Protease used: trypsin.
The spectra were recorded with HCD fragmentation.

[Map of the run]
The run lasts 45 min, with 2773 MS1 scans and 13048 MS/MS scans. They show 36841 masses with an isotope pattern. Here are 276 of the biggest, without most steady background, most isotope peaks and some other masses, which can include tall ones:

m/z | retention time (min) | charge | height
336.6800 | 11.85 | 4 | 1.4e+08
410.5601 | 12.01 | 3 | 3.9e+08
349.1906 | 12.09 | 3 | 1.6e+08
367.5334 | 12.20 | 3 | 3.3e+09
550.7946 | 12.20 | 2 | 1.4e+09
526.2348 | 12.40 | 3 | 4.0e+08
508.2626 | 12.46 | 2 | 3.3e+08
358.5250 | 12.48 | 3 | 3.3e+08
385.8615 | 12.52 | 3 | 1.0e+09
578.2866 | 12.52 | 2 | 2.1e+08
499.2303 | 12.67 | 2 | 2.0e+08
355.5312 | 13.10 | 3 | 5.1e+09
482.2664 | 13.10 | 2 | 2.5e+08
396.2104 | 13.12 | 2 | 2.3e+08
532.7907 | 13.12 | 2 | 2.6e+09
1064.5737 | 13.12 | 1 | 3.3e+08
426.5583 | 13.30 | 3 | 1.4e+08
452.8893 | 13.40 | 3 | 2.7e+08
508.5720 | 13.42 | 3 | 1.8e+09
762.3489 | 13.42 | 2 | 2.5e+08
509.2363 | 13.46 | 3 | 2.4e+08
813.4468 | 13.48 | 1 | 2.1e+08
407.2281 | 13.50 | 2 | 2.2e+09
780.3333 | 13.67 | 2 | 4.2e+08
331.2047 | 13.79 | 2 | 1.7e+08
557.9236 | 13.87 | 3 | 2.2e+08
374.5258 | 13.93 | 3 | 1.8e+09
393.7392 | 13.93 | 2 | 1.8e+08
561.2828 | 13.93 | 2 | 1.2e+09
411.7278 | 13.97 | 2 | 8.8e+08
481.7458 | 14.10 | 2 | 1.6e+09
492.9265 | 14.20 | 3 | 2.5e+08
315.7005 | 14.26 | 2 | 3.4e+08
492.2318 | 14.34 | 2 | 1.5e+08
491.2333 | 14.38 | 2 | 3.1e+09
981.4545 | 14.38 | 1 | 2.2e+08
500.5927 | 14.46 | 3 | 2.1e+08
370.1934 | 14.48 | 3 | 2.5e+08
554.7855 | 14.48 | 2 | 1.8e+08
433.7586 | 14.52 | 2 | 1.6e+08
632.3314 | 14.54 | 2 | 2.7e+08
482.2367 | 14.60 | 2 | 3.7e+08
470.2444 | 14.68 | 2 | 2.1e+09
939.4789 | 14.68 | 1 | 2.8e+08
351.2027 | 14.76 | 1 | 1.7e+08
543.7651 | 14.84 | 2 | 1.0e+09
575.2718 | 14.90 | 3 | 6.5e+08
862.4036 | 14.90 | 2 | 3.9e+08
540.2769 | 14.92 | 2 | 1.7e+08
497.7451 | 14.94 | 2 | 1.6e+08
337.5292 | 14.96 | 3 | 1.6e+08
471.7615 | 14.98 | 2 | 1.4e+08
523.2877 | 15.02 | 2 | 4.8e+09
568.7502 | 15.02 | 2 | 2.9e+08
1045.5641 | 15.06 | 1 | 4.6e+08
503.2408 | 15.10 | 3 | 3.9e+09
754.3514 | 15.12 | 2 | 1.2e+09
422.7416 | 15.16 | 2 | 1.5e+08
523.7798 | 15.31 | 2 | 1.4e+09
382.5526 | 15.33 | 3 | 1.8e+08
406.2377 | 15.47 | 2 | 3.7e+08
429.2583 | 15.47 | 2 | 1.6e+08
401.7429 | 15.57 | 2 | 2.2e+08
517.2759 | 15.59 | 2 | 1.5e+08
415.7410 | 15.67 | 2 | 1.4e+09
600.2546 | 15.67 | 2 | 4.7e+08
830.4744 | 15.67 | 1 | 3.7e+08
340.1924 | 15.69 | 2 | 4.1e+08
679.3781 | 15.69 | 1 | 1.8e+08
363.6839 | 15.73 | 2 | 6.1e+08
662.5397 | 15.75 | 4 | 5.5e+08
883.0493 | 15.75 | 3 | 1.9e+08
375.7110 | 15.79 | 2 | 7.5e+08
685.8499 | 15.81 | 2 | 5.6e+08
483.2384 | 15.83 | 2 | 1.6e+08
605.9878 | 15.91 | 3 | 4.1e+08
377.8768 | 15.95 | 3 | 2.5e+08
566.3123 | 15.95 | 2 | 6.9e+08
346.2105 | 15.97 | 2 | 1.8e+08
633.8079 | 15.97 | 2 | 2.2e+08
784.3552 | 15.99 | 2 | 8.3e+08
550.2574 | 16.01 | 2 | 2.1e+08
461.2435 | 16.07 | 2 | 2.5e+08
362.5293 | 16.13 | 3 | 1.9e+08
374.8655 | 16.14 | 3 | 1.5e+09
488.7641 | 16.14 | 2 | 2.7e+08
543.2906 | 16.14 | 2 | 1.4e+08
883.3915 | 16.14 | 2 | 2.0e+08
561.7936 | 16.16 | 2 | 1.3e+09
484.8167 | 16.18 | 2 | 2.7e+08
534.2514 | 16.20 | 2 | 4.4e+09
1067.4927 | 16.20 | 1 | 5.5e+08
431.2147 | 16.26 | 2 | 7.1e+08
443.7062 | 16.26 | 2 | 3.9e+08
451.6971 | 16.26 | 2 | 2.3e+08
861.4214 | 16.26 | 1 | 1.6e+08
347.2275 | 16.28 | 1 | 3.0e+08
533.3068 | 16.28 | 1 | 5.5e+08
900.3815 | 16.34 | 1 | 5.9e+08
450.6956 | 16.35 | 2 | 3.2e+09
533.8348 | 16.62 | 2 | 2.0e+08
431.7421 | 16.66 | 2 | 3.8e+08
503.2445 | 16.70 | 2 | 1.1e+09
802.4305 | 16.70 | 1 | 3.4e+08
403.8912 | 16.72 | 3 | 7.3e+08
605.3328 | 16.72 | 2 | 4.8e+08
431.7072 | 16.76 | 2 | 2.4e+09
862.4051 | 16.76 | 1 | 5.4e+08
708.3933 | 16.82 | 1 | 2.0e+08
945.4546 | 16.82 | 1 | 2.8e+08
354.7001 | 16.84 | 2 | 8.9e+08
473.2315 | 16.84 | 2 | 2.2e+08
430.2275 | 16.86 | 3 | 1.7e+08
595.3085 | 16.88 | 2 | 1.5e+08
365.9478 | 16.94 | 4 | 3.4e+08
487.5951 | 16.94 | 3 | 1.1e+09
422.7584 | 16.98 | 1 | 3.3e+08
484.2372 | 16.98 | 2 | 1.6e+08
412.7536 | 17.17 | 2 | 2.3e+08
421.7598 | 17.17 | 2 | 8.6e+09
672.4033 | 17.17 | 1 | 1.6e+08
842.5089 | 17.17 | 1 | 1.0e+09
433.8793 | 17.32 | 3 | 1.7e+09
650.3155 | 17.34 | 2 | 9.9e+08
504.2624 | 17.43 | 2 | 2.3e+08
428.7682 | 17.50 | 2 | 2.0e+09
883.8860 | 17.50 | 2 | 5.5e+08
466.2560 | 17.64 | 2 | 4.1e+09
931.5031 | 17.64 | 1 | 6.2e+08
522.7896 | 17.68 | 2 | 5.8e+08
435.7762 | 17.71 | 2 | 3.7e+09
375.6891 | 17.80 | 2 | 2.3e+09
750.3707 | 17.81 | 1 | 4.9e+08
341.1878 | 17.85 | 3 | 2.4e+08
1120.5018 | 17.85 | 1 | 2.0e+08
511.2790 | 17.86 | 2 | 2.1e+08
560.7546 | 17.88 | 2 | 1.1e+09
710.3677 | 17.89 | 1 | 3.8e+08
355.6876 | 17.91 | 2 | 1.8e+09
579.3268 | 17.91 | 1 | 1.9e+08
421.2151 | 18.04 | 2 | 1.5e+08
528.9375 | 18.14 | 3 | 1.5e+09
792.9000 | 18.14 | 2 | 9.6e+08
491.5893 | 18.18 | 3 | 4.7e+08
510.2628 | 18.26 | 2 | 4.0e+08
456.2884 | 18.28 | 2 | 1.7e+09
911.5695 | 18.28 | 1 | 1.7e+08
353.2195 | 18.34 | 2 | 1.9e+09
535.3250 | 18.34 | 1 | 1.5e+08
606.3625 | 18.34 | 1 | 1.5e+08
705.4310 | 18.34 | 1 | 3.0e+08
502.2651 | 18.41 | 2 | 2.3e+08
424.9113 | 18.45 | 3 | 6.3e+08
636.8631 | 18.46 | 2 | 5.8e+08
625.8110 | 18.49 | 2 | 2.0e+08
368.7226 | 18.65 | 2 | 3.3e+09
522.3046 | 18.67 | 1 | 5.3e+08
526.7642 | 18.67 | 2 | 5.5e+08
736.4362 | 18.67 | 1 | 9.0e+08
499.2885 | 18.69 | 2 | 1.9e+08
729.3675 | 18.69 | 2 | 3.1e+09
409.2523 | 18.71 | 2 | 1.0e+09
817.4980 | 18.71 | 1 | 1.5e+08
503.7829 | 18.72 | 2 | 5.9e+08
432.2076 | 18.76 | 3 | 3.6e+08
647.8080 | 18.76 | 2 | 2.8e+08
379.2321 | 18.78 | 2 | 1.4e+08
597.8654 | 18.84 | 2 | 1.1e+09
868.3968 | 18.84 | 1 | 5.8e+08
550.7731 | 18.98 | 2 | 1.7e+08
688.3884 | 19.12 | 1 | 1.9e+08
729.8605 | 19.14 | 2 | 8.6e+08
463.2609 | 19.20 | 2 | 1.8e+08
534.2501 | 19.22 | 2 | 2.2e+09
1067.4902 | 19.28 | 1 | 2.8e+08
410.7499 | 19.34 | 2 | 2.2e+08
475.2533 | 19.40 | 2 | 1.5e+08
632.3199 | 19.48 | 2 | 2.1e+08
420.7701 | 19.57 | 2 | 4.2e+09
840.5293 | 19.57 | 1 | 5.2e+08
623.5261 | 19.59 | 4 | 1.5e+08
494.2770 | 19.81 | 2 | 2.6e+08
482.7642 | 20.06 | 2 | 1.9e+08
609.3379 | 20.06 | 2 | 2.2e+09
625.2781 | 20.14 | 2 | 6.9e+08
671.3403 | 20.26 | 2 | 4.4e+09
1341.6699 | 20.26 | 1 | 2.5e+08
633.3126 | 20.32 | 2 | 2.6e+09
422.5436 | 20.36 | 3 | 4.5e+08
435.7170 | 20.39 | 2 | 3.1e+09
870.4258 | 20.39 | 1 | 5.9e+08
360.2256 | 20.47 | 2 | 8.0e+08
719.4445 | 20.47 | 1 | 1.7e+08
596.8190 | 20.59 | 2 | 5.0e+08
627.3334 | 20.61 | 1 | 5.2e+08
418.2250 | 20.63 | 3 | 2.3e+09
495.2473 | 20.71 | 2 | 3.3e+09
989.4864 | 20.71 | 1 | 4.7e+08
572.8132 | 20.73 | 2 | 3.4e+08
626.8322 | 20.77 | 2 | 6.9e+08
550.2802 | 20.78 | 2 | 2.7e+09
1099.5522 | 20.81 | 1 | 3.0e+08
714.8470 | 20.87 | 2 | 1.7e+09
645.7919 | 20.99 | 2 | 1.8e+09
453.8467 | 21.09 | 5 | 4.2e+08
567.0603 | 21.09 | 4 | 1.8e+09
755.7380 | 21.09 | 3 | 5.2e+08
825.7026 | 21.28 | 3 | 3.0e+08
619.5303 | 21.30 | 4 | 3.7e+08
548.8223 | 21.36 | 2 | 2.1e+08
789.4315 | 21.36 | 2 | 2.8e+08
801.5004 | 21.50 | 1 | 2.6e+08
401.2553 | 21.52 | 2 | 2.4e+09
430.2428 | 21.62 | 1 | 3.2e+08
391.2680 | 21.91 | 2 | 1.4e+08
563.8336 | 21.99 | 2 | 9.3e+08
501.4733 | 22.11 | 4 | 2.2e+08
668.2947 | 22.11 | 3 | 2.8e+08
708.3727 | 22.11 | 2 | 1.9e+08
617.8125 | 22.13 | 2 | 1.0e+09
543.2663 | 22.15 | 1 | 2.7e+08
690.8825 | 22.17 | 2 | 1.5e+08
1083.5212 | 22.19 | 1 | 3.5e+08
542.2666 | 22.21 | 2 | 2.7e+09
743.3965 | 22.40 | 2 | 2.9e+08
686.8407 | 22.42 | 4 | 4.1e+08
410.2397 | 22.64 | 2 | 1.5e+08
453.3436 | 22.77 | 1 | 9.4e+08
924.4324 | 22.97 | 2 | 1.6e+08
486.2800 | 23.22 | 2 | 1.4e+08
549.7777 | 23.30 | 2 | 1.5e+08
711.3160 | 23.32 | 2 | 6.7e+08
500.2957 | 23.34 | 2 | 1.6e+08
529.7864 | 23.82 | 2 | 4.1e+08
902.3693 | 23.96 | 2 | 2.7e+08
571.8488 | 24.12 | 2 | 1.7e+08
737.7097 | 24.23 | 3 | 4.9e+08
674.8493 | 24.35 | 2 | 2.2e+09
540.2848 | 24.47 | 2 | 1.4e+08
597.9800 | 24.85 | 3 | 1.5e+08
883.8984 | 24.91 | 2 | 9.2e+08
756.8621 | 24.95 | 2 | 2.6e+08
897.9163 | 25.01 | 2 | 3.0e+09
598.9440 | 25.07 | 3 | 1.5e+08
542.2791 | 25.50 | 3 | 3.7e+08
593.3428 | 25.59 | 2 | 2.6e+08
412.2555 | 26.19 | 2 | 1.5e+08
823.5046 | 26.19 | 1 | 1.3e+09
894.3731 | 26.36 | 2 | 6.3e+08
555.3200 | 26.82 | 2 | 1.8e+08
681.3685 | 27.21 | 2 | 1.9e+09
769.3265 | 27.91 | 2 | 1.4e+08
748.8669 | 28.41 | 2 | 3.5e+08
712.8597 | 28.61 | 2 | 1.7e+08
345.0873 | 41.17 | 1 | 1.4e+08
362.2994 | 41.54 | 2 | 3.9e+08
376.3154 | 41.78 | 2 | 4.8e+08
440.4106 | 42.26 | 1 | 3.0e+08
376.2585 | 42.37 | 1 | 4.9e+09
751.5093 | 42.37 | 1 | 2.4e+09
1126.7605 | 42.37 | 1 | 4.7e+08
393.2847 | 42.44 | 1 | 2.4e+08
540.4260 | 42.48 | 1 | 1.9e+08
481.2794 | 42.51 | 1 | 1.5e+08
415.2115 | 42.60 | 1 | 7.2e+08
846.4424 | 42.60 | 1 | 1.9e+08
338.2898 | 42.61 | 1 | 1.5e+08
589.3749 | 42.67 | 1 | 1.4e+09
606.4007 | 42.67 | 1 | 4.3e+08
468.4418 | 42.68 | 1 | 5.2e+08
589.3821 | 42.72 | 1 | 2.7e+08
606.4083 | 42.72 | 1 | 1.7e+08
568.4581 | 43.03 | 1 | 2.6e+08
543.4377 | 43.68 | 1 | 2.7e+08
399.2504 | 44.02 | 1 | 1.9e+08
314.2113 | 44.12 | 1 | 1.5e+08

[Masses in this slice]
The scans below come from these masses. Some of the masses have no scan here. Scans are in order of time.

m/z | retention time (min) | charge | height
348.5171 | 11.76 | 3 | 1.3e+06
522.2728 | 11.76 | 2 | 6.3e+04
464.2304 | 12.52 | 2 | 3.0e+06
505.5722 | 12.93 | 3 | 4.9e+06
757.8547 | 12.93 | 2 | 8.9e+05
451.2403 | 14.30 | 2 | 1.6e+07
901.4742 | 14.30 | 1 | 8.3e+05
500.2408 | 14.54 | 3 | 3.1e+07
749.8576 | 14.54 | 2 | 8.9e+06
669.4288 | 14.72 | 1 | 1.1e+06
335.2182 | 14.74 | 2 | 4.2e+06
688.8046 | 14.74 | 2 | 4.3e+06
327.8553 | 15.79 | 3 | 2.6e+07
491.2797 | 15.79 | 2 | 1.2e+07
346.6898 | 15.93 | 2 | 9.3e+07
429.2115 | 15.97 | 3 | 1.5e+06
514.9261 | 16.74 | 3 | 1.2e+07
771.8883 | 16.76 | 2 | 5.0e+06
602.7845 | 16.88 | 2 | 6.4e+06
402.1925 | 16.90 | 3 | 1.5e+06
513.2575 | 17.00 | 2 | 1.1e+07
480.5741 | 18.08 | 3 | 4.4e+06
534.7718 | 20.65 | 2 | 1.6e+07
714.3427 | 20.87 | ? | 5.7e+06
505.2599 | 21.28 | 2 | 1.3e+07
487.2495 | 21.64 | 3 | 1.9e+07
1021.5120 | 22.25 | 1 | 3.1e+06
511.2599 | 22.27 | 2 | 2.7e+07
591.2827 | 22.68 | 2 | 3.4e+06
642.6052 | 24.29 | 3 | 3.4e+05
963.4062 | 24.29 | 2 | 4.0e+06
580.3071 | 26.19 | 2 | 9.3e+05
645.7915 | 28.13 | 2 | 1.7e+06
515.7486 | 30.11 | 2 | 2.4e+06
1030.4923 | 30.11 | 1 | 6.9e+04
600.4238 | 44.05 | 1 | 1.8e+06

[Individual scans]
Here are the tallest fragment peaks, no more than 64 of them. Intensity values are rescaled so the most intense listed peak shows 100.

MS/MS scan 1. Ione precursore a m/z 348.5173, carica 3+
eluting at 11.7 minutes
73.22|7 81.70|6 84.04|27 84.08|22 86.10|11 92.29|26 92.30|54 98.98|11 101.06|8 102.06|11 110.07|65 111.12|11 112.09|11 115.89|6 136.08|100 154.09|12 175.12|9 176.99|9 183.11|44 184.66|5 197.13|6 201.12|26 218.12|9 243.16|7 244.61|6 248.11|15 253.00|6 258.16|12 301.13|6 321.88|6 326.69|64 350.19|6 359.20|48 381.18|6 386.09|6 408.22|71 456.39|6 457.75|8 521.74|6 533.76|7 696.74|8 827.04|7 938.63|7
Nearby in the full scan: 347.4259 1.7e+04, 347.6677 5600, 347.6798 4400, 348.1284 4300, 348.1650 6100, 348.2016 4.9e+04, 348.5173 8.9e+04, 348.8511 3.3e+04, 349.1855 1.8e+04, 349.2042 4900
Sequence: EVYHRPSR
Conf.: 99%
Ion assignments: y1 at 175.12; y3 at 359.20; y4(2+) at 258.16; y5(2+) at 326.69; y5(3+) at 218.12; y6(2+) at 408.22; y7(2+) at 457.75; a1 at 102.06; a2 at 201.12; internal-YH at 301.13; imm. E-H2O at 84.04; imm. H at 110.07; imm. R-NH3 at 112.09; imm. Y at 136.08

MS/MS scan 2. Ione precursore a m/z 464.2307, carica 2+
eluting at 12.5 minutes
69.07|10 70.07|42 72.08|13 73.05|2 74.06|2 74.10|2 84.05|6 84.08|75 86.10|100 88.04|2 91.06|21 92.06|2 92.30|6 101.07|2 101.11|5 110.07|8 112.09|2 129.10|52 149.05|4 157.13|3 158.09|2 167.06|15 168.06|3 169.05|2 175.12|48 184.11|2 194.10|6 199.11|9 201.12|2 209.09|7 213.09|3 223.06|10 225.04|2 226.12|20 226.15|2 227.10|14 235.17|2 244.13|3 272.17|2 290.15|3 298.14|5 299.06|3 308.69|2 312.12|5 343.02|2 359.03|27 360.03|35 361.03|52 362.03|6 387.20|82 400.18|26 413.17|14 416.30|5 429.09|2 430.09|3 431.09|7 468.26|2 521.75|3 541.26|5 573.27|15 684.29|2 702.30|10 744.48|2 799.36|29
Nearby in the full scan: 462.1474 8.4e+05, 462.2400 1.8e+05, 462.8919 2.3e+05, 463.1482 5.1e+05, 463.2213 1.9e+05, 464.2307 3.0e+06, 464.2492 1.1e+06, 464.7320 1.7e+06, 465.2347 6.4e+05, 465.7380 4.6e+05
Sequence: KPEADPDR
Conf.: 99%
Ion assignments: y1 at 175.12; y2 at 290.15; y3 at 387.20; y5 at 573.27; y6 at 702.30; y7 at 799.36; y7(2+) at 400.18; b2 at 226.15; b5 at 541.26; y1-NH3 at 158.09; y6-H2O at 684.29; a1 at 101.11; internal-PEA at 298.14; internal-PEAD at 413.17; imm. P at 70.07; imm. E-H2O at 84.05; imm. K-NH3 at 84.08; imm. D at 88.04; imm. R-NH3 at 112.09

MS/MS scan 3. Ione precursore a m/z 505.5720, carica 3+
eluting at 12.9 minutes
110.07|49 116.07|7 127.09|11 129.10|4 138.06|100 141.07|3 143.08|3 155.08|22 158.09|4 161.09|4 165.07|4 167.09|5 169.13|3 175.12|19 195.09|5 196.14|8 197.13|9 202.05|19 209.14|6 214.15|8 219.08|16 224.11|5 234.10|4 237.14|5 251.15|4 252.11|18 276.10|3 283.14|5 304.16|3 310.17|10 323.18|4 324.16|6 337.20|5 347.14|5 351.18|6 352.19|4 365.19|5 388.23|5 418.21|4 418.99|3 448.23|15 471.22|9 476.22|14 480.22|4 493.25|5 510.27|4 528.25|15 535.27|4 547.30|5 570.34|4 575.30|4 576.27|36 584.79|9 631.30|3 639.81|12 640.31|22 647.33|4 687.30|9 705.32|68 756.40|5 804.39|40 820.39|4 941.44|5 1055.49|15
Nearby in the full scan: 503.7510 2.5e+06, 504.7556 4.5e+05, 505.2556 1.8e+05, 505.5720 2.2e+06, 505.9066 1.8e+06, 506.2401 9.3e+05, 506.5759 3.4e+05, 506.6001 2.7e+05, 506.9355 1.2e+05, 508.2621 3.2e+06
Sequence: AM[Oxidation]QLGGHVEASNER
Conf.: 99%
Ion assignments: y1 at 175.12; y2 at 304.16; y3 at 418.21; y5 at 576.27; y6 at 705.32; y7 at 804.39; y8 at 941.44; y8(2+) at 471.22; y10 at 1055.49; y10(2+) at 528.25; y11(2+) at 584.79; b2 at 219.08; b3 at 347.14; y1-NH3 at 158.09; y6-H2O at 687.30; y12-H2O(2+) at 639.81; y12-NH3(2+) at 640.31; b2-CH4SO at 155.08; b3-CH4SO at 283.14; b6-CH4SO at 510.27; b7-CH4SO at 647.33; internal-GH-CO at 167.09; internal-GH at 195.09; internal-HV-CO at 209.14; internal-HV at 237.14; internal-GGH at 252.11; internal-M[Oxidation]Q at 276.10; internal-GGHV at 351.18; internal-LGGH at 365.19; imm. H at 110.07

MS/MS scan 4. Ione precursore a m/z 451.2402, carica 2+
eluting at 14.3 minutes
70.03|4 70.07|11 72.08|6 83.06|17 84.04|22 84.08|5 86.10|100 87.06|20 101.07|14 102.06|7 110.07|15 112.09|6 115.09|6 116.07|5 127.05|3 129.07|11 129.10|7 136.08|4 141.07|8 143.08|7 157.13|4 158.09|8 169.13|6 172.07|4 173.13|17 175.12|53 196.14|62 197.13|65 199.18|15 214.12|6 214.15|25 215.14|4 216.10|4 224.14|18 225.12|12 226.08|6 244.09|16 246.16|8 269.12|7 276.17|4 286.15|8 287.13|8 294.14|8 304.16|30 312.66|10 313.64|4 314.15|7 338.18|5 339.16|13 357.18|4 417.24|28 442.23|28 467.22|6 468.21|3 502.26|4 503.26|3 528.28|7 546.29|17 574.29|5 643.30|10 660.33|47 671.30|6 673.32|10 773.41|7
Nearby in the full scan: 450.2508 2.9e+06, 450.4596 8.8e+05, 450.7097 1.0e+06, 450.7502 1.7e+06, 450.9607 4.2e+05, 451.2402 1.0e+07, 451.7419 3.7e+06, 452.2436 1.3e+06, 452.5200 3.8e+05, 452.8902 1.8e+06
Sequence: QLNEIER
Conf.: 99%
Ion assignments: y1 at 175.12; y2 at 304.16; y3 at 417.24; y4 at 546.29; y5 at 660.33; y6 at 773.41; y1-NH3 at 158.09; y2-H2O at 286.15; y2-NH3 at 287.13; y4-H2O at 528.28; y5-NH3 at 643.30; b2-H2O at 224.14; b2-NH3 at 225.12; b3-H2O at 338.18; b3-NH3 at 339.16; b4-H2O at 467.22; b4-NH3 at 468.21; a1 at 101.07; a2 at 214.15; precursor-H2O(2+) at 442.23; internal-NE-CO at 216.10; internal-NE-H2O at 226.08; internal-NE at 244.09; internal-LNE at 357.18; imm. E-H2O at 84.04; imm. L/I at 86.10; imm. N at 87.06; imm. E at 102.06; imm. R-NH3 at 112.09

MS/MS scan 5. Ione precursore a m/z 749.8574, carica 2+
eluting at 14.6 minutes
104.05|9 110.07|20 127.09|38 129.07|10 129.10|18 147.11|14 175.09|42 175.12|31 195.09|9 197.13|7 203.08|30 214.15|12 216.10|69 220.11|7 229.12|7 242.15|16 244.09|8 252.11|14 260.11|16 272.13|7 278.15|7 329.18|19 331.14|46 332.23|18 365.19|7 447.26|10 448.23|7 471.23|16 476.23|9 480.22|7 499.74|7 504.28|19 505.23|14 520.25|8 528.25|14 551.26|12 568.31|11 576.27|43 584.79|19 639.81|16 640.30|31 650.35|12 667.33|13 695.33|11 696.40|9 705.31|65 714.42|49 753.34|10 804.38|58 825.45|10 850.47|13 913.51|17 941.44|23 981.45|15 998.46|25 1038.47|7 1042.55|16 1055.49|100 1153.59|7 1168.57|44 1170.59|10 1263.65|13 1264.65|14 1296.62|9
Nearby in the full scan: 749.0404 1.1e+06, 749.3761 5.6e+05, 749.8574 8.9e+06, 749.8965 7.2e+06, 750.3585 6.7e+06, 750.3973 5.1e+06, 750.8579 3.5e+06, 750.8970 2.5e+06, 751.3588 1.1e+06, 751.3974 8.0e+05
Compared with scan 3, this peptide measures about 15.99 Da lighter. Recurring here: scan 3's y5, y6, y7, y8, y8(2+), y10, y10(2+) and y11(2+). Moved by the same mass: that scan's b2 to 203.08, b3 to 331.14.
Sequence: AMQLGGHVEASNER
Conf.: 99%
Ion assignments: y1 at 175.12; y4 at 505.23; y5 at 576.27; y6 at 705.31; y7 at 804.38; y8 at 941.44; y8(2+) at 471.23; y9 at 998.46; y9(2+) at 499.74; y10 at 1055.49; y10(2+) at 528.25; y11 at 1168.57; y11(2+) at 584.79; y12 at 1296.62; b2 at 203.08; b3 at 331.14; b7 at 695.33; y12-H2O(2+) at 639.81; y12-NH3(2+) at 640.30; a2 at 175.09; a7 at 667.33; internal-GH at 195.09; internal-QL-CO at 214.15; internal-NE-CO at 216.10; internal-VE at 229.12; internal-QL at 242.15; internal-NE at 244.09; internal-GGH at 252.11; internal-MQ at 260.11; internal-LGGH at 365.19; imm. M at 104.05; imm. H at 110.07

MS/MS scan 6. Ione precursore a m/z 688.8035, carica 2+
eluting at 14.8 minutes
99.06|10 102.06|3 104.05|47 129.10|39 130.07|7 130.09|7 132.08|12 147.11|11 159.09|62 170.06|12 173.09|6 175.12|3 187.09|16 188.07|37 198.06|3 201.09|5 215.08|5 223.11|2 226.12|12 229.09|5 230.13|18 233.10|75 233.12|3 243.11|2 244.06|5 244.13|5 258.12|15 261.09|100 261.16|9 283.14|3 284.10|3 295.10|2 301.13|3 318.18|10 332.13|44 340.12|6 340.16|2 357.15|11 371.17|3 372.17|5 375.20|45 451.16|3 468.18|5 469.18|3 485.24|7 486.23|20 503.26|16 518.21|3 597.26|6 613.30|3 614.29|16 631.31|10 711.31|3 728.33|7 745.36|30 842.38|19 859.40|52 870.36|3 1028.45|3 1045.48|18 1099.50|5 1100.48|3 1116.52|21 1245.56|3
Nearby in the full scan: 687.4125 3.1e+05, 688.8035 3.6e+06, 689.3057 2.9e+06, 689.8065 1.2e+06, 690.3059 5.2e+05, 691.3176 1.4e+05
Sequence: MEAWNNQQGGNK
Conf.: 99%
Ion assignments: y1 at 147.11; y2 at 261.16; y3 at 318.18; y4 at 375.20; y5 at 503.26; y6 at 631.31; y7 at 745.36; y8 at 859.40; y9 at 1045.48; y10 at 1116.52; y11 at 1245.56; b2 at 261.09; b3 at 332.13; b4 at 518.21; y1-H2O at 129.10; y1-NH3 at 130.09; y2-NH3 at 244.13; y5-NH3 at 486.23; y6-NH3 at 614.29; y7-NH3 at 728.33; y8-NH3 at 842.38; y9-NH3 at 1028.45; y10-NH3 at 1099.50; a2 at 233.10; internal-EA-CO at 173.09; internal-EA at 201.09; internal-NN at 229.09; internal-AW-CO at 230.13; internal-NQ at 243.11; internal-AW at 258.12; internal-WN at 301.13; internal-NNQ at 357.15; internal-NQQ at 371.17; internal-AWN at 372.17; imm. E at 102.06; imm. M at 104.05; imm. W at 159.09

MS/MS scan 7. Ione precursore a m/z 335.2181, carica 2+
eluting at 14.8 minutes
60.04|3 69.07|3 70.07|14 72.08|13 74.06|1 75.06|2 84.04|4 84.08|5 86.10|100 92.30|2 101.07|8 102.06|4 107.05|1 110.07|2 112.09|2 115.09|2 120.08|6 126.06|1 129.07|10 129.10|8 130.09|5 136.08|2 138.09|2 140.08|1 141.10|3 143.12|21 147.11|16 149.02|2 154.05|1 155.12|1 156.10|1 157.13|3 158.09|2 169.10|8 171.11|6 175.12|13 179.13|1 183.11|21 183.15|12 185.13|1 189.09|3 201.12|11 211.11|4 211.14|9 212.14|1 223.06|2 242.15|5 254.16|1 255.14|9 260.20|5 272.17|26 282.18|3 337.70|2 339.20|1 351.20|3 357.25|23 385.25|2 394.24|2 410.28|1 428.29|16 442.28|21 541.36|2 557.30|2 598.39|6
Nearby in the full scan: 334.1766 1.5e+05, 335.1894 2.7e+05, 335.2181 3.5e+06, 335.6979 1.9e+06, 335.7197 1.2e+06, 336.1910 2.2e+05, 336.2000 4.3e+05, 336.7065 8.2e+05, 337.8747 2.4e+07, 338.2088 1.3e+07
Sequence: AGIAPIK
Conf.: 99%
Ion assignments: y1 at 147.11; y2 at 260.20; y3 at 357.25; y4 at 428.29; y5 at 541.36; y6 at 598.39; b2 at 129.07; b3 at 242.15; y1-H2O at 129.10; y1-NH3 at 130.09; y4-H2O at 410.28; a2 at 101.07; internal-AP-CO at 141.10; internal-GI-CO at 143.12; internal-IA-CO at 157.13; internal-AP at 169.10; internal-GI at 171.11; internal-PI-CO at 183.15; internal-IA at 185.13; internal-PI at 211.14; internal-IAP at 282.18; internal-GIAP at 339.20; imm. P at 70.07; imm. K-NH3 at 84.08; imm. L/I at 86.10

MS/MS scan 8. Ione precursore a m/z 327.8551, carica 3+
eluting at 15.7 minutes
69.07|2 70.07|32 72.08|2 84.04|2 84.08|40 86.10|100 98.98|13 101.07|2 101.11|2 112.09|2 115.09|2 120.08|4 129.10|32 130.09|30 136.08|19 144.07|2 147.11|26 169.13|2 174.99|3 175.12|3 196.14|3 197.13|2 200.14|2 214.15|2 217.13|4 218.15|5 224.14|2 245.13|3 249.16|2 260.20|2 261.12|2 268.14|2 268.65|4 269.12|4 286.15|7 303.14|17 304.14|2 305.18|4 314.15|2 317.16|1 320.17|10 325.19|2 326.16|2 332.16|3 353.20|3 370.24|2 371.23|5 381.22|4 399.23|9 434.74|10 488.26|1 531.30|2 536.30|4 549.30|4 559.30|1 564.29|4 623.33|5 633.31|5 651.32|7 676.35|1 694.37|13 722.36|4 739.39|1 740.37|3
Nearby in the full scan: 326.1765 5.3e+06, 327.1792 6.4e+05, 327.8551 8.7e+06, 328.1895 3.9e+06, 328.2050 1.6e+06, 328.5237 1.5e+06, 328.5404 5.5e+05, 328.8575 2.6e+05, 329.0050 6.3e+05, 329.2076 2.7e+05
Sequence: LYRPFSAK
Conf.: 99%
Ion assignments: y1 at 147.11; y2 at 218.15; y3 at 305.18; y5 at 549.30; y6(2+) at 353.20; y7(2+) at 434.74; b3(2+) at 217.13; y1-H2O at 129.10; y1-NH3 at 130.09; y2-H2O at 200.14; y5-H2O at 531.30; a2 at 249.16; internal-PF at 245.13; internal-PFS-H2O at 314.15; internal-YR at 320.17; internal-PFS at 332.16; internal-RPFS at 488.26; internal-YRPF at 564.29; imm. P at 70.07; imm. K-NH3 at 84.08; imm. L/I at 86.10; imm. K at 101.11; imm. R-NH3 at 112.09; imm. F at 120.08; imm. Y at 136.08

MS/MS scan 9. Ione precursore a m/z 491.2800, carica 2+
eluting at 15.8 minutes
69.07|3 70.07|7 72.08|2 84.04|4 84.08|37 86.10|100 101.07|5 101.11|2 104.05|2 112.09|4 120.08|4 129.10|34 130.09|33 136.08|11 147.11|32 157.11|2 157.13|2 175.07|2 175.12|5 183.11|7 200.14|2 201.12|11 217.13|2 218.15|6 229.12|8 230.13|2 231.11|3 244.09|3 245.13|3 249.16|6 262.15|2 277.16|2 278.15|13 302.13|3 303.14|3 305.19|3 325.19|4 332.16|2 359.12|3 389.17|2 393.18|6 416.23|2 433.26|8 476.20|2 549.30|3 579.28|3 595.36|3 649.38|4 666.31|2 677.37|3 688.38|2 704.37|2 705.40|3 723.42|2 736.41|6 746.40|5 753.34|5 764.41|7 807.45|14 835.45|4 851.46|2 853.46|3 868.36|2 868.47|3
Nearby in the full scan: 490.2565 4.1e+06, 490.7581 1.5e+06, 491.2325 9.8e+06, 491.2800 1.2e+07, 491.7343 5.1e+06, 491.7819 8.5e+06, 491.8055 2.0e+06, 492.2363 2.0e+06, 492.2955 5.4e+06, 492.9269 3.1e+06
The same neutral mass as scan 8, at another charge and at about the same time. The peaks in common include scan 8's y1, y2 and y5.
Sequence: LYRPFSAK
Conf.: 99%
Ion assignments: y1 at 147.11; y2 at 218.15; y5 at 549.30; y6 at 705.40; y7 at 868.47; b2 at 277.16; b3 at 433.26; b5 at 677.37; b6 at 764.41; b7 at 835.45; y1-H2O at 129.10; y1-NH3 at 130.09; y2-H2O at 200.14; y2-NH3 at 201.12; y6-NH3 at 688.38; b3-NH3 at 416.23; b6-H2O at 746.40; a2 at 249.16; a5 at 649.38; a6 at 736.41; a7 at 807.45; internal-PF-CO at 217.13; internal-PF at 245.13; internal-PFS at 332.16; imm. P at 70.07; imm. K-NH3 at 84.08; imm. L/I at 86.10; imm. K at 101.11; imm. R-NH3 at 112.09; imm. F at 120.08; imm. Y at 136.08

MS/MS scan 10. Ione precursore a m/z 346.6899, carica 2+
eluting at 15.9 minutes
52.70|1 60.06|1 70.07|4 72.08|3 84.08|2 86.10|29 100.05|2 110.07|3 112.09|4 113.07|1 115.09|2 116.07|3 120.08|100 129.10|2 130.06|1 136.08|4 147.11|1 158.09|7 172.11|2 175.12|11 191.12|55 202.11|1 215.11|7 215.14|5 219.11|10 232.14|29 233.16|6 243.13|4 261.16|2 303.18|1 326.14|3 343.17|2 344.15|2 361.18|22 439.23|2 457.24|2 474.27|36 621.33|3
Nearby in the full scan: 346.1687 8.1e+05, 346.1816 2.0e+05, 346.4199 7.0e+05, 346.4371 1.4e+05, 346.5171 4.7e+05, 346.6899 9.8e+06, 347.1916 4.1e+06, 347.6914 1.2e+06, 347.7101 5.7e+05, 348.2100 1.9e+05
Sequence: FAAGAQK
Conf.: 30%
Competing matches: none of these, probability 70%
Ion assignments: y1 at 147.11; y5 at 474.27; b2 at 219.11; y1-H2O at 129.10; y5-NH3 at 457.24; a2 at 191.12; imm. K-NH3 at 84.08; imm. F at 120.08

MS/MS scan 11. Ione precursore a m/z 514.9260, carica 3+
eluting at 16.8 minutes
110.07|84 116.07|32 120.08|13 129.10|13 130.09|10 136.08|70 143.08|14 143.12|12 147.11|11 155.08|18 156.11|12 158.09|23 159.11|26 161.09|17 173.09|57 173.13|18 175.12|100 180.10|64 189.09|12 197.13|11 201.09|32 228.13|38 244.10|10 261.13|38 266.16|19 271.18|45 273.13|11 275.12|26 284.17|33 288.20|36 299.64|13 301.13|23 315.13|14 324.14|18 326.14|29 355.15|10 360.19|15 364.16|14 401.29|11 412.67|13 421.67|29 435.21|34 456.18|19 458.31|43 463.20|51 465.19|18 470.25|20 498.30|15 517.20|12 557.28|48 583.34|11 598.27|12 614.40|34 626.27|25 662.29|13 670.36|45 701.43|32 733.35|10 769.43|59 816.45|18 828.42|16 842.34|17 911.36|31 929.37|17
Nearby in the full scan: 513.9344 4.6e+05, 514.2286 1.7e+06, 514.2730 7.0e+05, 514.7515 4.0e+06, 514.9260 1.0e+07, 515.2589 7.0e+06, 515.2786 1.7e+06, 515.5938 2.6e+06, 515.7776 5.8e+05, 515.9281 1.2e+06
Sequence: STHHYTDSVGGILR
Conf.: 99%
Ion assignments: y1 at 175.12; y2 at 288.20; y3 at 401.29; y4 at 458.31; y6 at 614.40; y7 at 701.43; y8 at 816.45; b2 at 189.09; b3 at 326.14; b4 at 463.20; b5 at 626.27; b6(2+) at 364.16; b7 at 842.34; b7(2+) at 421.67; b8 at 929.37; b8(2+) at 465.19; y1-NH3 at 158.09; y2-NH3 at 271.18; y5-NH3 at 498.30; b6-H2O(2+) at 355.15; b7-H2O(2+) at 412.67; b8-H2O at 911.36; b8-H2O(2+) at 456.18; a2 at 161.09; a4 at 435.21; a5 at 598.27; internal-GGI at 228.13; internal-HY-CO at 273.13; internal-HH at 275.12; internal-HY at 301.13; internal-HYTD at 517.20; imm. H at 110.07; imm. Y at 136.08
Looks chimeric with: IM[Oxidation]VLGGGPNR (2+, m/z 515.28): b2 at 261.13; b3 at 360.19; y6 at 557.28; y7 at 670.36; y8 at 769.43

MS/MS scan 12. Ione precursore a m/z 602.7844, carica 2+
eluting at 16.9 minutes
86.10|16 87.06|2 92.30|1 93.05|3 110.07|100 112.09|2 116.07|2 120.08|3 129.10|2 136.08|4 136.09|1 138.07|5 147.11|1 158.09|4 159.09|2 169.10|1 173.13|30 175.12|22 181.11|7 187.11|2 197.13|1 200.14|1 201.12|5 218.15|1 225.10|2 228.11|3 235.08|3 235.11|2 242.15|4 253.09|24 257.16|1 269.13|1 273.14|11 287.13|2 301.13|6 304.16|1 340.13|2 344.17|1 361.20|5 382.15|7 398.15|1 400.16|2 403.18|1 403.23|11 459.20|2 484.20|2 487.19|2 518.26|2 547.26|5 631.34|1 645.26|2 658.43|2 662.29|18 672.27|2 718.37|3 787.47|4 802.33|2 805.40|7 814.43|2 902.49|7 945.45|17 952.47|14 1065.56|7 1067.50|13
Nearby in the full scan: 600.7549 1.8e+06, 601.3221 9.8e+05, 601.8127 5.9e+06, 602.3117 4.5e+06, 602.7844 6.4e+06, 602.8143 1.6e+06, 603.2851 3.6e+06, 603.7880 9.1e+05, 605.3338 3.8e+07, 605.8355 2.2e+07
Sequence: HDFSSIDVER
Conf.: 99%
Ion assignments: y1 at 175.12; y2 at 304.16; y3 at 403.23; y4 at 518.26; y5 at 631.34; y6 at 718.37; y7 at 805.40; y8 at 952.47; y9 at 1067.50; b2 at 253.09; b3 at 400.16; b4 at 487.19; b7 at 802.33; y1-NH3 at 158.09; y2-NH3 at 287.13; b2-H2O at 235.08; b3-H2O at 382.15; a2 at 225.10; a4 at 459.20; internal-SI-CO at 173.13; internal-SI at 201.12; internal-FS at 235.11; internal-SSID at 403.18; imm. L/I at 86.10; imm. H at 110.07; imm. R-NH3 at 112.09; imm. F at 120.08

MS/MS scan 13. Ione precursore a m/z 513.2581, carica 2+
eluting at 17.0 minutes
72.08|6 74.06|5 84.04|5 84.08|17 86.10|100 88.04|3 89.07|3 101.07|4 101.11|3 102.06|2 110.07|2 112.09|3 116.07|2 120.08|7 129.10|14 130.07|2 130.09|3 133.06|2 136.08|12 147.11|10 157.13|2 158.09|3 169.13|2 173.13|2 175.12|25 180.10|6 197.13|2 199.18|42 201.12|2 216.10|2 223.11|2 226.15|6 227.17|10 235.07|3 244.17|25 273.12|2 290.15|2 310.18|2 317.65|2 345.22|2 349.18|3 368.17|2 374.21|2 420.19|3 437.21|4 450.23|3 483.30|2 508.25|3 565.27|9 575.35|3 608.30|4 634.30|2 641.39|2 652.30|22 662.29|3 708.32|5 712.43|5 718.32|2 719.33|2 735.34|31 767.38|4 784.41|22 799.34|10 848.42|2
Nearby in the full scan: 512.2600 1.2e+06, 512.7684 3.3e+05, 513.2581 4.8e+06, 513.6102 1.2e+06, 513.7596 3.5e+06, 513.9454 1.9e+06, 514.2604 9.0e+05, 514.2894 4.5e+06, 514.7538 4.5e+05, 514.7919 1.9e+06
Sequence: LIM[Oxidation]SGAFDR
Conf.: 99%
Ion assignments: y1 at 175.12; y2 at 290.15; y3 at 437.21; y4 at 508.25; y5 at 565.27; y6 at 652.30; y7 at 799.34; b2 at 227.17; b3 at 374.21; y1-NH3 at 158.09; y2-NH3 at 273.12; y3-NH3 at 420.19; y6-H2O at 634.30; y6-H2O(2+) at 317.65; y7-CH4SO at 735.34; y8-CH4SO at 848.42; a2 at 199.18; internal-SGA at 216.10; internal-M[Oxidation]S at 235.07; imm. L/I at 86.10; imm. D at 88.04; imm. R-NH3 at 112.09; imm. F at 120.08

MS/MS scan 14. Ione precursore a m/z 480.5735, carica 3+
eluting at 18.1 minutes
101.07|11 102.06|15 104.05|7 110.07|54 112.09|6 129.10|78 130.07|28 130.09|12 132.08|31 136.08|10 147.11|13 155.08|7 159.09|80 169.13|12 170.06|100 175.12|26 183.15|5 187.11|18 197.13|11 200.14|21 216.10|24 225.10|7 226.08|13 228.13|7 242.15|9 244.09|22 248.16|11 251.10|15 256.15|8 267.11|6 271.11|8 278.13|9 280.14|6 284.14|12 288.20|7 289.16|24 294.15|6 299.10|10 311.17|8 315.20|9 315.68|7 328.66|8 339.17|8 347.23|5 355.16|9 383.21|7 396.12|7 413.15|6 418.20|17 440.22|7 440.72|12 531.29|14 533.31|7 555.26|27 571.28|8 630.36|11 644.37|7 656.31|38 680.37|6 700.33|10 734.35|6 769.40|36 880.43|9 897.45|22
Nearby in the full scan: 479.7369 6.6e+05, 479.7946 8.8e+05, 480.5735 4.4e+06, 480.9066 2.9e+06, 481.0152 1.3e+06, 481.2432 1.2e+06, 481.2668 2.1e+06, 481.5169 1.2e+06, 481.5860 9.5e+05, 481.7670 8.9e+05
Sequence: WENIQLTHENR
Conf.: 99%
Ion assignments: y1 at 175.12; y2 at 289.16; y3 at 418.20; y4 at 555.26; y4(2+) at 278.13; y5 at 656.31; y5(2+) at 328.66; y6 at 769.40; y7 at 897.45; y7-NH3 at 880.43; y7-H2O(2+) at 440.22; y7-NH3(2+) at 440.72; b3-NH3 at 413.15; imm. Q at 101.07; imm. E at 102.06; imm. H at 110.07; imm. R-NH3 at 112.09; imm. W at 159.09

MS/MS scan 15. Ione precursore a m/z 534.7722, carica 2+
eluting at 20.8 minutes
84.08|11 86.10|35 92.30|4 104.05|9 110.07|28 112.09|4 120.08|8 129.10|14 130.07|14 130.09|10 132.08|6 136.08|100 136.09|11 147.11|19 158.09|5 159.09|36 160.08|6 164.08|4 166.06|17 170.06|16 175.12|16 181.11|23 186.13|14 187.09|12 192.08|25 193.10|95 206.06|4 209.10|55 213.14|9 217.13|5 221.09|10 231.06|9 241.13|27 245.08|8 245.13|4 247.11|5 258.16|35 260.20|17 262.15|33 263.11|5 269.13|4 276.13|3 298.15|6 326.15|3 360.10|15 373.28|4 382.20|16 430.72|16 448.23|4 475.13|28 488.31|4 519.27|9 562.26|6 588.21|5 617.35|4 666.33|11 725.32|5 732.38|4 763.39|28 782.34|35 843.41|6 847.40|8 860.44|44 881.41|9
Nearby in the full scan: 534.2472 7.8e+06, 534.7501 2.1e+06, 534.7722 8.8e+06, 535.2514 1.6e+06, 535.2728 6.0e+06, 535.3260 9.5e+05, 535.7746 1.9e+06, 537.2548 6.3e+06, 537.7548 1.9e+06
Sequence: AHPPFASWR
Conf.: 98%
Ion assignments: y1 at 175.12; y3 at 448.23; y4 at 519.27; y5 at 666.33; y6 at 763.39; y6(2+) at 382.20; y7 at 860.44; y7(2+) at 430.72; b2 at 209.10; y1-NH3 at 158.09; y7-NH3 at 843.41; a2 at 181.11; imm. H at 110.07; imm. R-NH3 at 112.09; imm. F at 120.08; imm. W at 159.09

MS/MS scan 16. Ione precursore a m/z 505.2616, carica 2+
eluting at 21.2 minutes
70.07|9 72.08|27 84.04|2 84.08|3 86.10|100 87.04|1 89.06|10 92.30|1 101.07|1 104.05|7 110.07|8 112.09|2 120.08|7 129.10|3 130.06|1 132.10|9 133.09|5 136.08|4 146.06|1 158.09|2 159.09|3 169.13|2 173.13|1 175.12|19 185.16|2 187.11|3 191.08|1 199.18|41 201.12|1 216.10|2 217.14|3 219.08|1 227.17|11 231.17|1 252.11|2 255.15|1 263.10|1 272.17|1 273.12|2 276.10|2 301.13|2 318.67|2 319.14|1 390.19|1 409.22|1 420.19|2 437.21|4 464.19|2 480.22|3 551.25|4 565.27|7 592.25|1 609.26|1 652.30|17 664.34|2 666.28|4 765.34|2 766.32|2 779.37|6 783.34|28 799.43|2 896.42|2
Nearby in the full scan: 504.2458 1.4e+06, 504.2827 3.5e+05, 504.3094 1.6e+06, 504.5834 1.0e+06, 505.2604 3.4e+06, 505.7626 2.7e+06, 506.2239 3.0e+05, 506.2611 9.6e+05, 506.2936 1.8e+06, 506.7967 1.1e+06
Relative to scan 13, the neutral mass is about 15.99 Da lighter. The peaks in common include that scan's b2, y1, y3, y5 and y6. Shifted by that mass: that scan's y7 to 783.34.
Sequence: LIMSGAFDR
Conf.: 99%
Ion assignments: y1 at 175.12; y3 at 437.21; y5 at 565.27; y6 at 652.30; y7 at 783.34; y8 at 896.42; b2 at 227.17; y1-NH3 at 158.09; y2-NH3 at 273.12; y3-NH3 at 420.19; y7-H2O at 765.34; y7-NH3 at 766.32; a2 at 199.18; internal-MS-CO at 191.08; internal-SGA at 216.10; internal-MS at 219.08; internal-FD at 263.10; internal-MSG at 276.10; imm. L/I at 86.10; imm. M at 104.05; imm. R-NH3 at 112.09; imm. F at 120.08

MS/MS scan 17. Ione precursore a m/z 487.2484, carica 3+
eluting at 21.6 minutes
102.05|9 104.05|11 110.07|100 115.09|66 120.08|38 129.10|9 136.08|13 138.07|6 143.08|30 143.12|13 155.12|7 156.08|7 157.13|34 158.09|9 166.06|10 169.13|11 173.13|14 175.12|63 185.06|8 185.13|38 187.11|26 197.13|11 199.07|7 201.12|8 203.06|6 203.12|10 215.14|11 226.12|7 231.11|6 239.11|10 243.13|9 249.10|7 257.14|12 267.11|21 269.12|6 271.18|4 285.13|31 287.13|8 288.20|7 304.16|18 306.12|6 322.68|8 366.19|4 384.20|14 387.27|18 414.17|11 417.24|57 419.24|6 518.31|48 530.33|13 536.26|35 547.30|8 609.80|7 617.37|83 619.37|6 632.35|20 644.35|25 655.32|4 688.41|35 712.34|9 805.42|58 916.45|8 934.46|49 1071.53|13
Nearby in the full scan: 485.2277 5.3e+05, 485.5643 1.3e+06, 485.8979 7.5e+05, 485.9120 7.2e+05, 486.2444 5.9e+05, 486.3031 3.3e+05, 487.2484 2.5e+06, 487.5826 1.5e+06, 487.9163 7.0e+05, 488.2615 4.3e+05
Sequence: AAVFHEGMSIIER
Conf.: 99%
Ion assignments: y1 at 175.12; y2 at 304.16; y3 at 417.24; y4 at 530.33; y7 at 805.42; y8 at 934.46; y9 at 1071.53; y9(2+) at 536.26; y10(2+) at 609.80; b2 at 143.08; b6 at 655.32; b7 at 712.34; y1-NH3 at 158.09; y2-NH3 at 287.13; y6-NH3(2+) at 366.19; y8-H2O at 916.45; a2 at 115.09; internal-SI-CO at 173.13; internal-SI at 201.12; internal-IE-CO at 215.14; internal-HE-CO at 239.11; internal-IE at 243.13; internal-HE-H2O at 249.10; internal-FH-CO at 257.14; internal-HE at 267.11; internal-FH at 285.13; internal-VFH at 384.20; internal-FHE at 414.17; imm. E at 102.05; imm. M at 104.05; imm. H at 110.07; imm. F at 120.08

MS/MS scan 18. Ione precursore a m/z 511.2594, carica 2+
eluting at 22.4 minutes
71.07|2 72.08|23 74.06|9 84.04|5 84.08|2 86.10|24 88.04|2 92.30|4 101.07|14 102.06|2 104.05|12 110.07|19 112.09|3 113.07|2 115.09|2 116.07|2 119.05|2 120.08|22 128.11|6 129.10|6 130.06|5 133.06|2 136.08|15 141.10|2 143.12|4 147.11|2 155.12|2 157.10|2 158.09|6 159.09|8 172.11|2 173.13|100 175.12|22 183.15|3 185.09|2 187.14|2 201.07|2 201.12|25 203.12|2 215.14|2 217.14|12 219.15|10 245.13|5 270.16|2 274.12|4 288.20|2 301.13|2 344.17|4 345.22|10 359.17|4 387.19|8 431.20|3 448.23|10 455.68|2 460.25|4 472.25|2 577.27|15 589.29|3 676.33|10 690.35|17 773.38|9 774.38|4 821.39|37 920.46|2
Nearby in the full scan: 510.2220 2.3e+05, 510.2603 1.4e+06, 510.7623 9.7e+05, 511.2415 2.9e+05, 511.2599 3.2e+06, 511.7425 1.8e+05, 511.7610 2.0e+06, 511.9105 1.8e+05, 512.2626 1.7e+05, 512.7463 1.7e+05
Sequence: TVMLESWR
Conf.: 99%
Ion assignments: y1 at 175.12; y3 at 448.23; y4 at 577.27; y5 at 690.35; y6 at 821.39; y7 at 920.46; b2 at 201.12; y1-NH3 at 158.09; y2-NH3 at 344.17; y3-NH3 at 431.20; a1 at 74.06; a2 at 173.13; internal-ML-CO at 217.14; internal-ML at 245.13; internal-SW at 274.12; imm. V at 72.08; imm. E-H2O at 84.04; imm. L/I at 86.10; imm. E at 102.06; imm. M at 104.05; imm. R-NH3 at 112.09; imm. W at 159.09

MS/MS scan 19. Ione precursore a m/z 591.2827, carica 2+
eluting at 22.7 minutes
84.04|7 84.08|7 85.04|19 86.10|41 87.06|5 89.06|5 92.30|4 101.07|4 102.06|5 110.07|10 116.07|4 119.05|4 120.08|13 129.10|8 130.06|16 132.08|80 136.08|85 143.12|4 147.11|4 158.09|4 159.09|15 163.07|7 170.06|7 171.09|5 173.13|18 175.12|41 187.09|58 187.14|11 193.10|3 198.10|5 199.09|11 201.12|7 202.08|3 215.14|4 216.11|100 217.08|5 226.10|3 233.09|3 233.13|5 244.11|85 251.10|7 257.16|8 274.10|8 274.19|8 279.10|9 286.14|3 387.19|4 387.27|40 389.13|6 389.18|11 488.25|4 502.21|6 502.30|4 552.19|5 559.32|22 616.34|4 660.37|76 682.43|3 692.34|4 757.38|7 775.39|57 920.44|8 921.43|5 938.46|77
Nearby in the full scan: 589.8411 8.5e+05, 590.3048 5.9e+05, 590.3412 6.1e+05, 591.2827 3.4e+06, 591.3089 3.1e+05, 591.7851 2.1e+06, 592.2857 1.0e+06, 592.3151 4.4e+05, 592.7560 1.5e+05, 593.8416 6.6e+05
Sequence: GWYDTGDIVR
Conf.: 99%
Ion assignments: y1 at 175.12; y2 at 274.19; y3 at 387.27; y4 at 502.30; y5 at 559.32; y6 at 660.37; y7 at 775.39; y8 at 938.46; b2 at 244.11; y1-NH3 at 158.09; y2-NH3 at 257.16; y7-H2O at 757.38; y8-H2O at 920.44; y8-NH3 at 921.43; b2-H2O at 226.10; a2 at 216.11; internal-DT at 217.08; internal-YD-CO at 251.10; internal-DTG at 274.10; internal-YD at 279.10; internal-GDI at 286.14; internal-TGDI at 387.19; internal-DTGD at 389.13; imm. L/I at 86.10; imm. Y at 136.08; imm. W at 159.09

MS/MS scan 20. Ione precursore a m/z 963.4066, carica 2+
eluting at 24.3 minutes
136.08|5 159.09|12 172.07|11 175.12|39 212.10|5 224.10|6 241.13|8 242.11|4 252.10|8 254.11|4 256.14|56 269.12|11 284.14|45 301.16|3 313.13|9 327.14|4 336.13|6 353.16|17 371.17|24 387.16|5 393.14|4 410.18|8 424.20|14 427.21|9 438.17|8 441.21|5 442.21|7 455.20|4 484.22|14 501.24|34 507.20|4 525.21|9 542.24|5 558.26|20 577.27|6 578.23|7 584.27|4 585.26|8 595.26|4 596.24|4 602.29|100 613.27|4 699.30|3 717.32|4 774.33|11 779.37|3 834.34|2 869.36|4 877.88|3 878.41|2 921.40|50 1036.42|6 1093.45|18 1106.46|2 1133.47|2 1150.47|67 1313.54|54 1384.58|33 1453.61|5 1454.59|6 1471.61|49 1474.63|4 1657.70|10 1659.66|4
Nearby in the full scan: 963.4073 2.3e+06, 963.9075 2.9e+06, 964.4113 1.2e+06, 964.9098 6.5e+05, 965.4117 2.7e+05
Sequence: GNPWSAYGGDFGDTPNDR
Conf.: 99%
Ion assignments: y1 at 175.12; y4 at 501.24; y5 at 602.29; y6 at 717.32; y7 at 774.33; y8 at 921.40; y9 at 1036.42; y10 at 1093.45; y11 at 1150.47; y12 at 1313.54; y13 at 1384.58; y14 at 1471.61; y15 at 1657.70; y16(2+) at 877.88; b2 at 172.07; b3 at 269.12; b4 at 455.20; b5 at 542.24; b6 at 613.27; y3-NH3 at 387.16; y4-NH3 at 484.22; y5-H2O at 584.27; y5-NH3 at 585.26; y6-H2O at 699.30; y14-H2O at 1453.61; y14-NH3 at 1454.59; y16-NH3(2+) at 869.36; b3-NH3 at 252.10; b4-NH3 at 438.17; b5-NH3 at 525.21; b6-H2O at 595.26; b6-NH3 at 596.24; a3 at 241.13; a4 at 427.21; internal-NP at 212.10; internal-PW-CO at 256.14; internal-PW at 284.14; internal-PWS-H2O at 353.16; internal-PWS at 371.17; internal-YGGD at 393.14; internal-PWSA at 442.21; imm. Y at 136.08; imm. W at 159.09

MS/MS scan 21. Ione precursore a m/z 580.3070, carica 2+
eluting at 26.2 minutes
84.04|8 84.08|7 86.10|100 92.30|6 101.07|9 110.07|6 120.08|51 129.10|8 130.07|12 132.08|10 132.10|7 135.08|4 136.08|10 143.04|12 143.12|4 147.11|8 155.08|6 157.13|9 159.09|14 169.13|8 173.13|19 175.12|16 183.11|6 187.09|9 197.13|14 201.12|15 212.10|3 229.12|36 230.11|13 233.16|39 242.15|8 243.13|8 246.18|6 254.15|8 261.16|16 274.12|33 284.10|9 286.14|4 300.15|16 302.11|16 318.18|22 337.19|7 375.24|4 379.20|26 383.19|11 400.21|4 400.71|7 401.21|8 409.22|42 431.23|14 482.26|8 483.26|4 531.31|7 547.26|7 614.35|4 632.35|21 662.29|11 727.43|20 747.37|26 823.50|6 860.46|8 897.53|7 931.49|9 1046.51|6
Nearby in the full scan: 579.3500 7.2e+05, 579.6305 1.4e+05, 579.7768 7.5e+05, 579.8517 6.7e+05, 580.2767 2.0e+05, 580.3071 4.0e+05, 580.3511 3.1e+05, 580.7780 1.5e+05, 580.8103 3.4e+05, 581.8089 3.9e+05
Sequence: LDAIDAWSIR
Conf.: 99%
Ion assignments: y1 at 175.12; y3 at 375.24; y5 at 632.35; y6 at 747.37; y7 at 860.46; y8 at 931.49; y9 at 1046.51; b2 at 229.12; b3 at 300.15; y5-H2O at 614.35; a2 at 201.12; imm. L/I at 86.10; imm. W at 159.09

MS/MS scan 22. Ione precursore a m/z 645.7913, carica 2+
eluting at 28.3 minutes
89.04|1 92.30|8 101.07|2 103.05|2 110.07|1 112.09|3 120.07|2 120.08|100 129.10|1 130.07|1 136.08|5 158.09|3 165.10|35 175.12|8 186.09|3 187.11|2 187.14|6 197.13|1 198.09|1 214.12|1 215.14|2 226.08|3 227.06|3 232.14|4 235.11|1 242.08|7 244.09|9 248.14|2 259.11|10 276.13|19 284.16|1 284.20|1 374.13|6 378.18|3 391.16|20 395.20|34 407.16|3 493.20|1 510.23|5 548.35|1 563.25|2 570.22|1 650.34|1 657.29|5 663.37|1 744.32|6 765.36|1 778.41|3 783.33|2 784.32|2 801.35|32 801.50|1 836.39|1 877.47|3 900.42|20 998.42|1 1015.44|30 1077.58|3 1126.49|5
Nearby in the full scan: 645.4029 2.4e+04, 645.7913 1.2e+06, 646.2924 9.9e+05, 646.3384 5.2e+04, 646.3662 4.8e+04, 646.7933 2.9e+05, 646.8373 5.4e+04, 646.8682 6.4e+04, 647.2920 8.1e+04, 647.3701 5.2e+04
Sequence: FQDVGSFDYGR
Conf.: 99%
Ion assignments: y1 at 175.12; y2 at 232.14; y3 at 395.20; y4 at 510.23; y5 at 657.29; y6 at 744.32; y7 at 801.35; y8 at 900.42; y9 at 1015.44; b2 at 276.13; b3 at 391.16; y1-NH3 at 158.09; y3-NH3 at 378.18; y4-NH3 at 493.20; y7-H2O at 783.33; y7-NH3 at 784.32; y9-NH3 at 998.42; y10-H2O(2+) at 563.25; b2-NH3 at 259.11; b3-NH3 at 374.13; a2 at 248.14; internal-SF at 235.11; internal-QD at 244.09; internal-GSFD at 407.16; imm. Q at 101.07; imm. R-NH3 at 112.09; imm. F at 120.08; imm. Y at 136.08

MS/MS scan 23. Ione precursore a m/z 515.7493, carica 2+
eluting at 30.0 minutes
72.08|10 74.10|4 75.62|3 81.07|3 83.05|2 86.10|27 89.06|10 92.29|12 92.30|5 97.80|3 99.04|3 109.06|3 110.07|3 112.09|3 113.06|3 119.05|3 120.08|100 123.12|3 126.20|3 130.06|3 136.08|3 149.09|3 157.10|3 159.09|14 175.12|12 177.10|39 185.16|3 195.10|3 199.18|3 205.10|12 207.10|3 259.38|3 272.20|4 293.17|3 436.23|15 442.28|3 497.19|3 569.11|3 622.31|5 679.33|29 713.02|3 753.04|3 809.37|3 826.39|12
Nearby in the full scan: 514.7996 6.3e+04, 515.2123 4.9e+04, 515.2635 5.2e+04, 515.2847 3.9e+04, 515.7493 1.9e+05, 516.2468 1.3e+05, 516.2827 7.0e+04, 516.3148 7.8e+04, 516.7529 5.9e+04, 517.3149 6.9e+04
Sequence: GFFGWFNR
Conf.: 99%
Ion assignments: y1 at 175.12; y3 at 436.23; y4 at 622.31; y5 at 679.33; y6 at 826.39; b2 at 205.10; y6-NH3 at 809.37; a2 at 177.10; imm. R-NH3 at 112.09; imm. F at 120.08; imm. W at 159.09

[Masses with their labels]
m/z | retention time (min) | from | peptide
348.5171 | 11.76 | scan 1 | EVYHRPSR
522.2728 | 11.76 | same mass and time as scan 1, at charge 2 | EVYHRPSR
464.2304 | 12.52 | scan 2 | KPEADPDR
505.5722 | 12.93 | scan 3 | AM[Oxidation]QLGGHVEASNER
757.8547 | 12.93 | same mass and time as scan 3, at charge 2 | AM[Oxidation]QLGGHVEASNER
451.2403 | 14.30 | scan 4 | QLNEIER
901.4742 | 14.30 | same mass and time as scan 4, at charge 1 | QLNEIER
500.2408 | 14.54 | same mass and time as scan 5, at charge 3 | AMQLGGHVEASNER
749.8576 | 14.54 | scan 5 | AMQLGGHVEASNER
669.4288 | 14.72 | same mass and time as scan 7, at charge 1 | AGIAPIK
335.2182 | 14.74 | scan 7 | AGIAPIK
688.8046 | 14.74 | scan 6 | MEAWNNQQGGNK
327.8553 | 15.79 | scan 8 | LYRPFSAK
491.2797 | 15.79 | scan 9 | LYRPFSAK
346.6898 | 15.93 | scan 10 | FAAGAQK (only a guess)
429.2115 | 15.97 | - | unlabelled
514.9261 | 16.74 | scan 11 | STHHYTDSVGGILR
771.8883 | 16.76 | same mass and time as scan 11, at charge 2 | STHHYTDSVGGILR
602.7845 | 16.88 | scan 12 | HDFSSIDVER
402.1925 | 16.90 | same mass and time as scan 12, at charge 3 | HDFSSIDVER
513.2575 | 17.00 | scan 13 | LIM[Oxidation]SGAFDR
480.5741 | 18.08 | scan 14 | WENIQLTHENR
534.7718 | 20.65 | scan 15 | AHPPFASWR
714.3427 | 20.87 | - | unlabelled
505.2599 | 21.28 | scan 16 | LIMSGAFDR
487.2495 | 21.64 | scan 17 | AAVFHEGMSIIER
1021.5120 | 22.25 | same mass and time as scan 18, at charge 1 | TVMLESWR
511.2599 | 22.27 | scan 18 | TVMLESWR
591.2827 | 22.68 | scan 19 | GWYDTGDIVR
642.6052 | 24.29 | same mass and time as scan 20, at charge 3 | GNPWSAYGGDFGDTPNDR
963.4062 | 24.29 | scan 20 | GNPWSAYGGDFGDTPNDR
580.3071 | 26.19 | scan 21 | LDAIDAWSIR
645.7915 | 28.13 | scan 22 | FQDVGSFDYGR
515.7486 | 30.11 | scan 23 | GFFGWFNR
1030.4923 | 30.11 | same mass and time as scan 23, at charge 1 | GFFGWFNR
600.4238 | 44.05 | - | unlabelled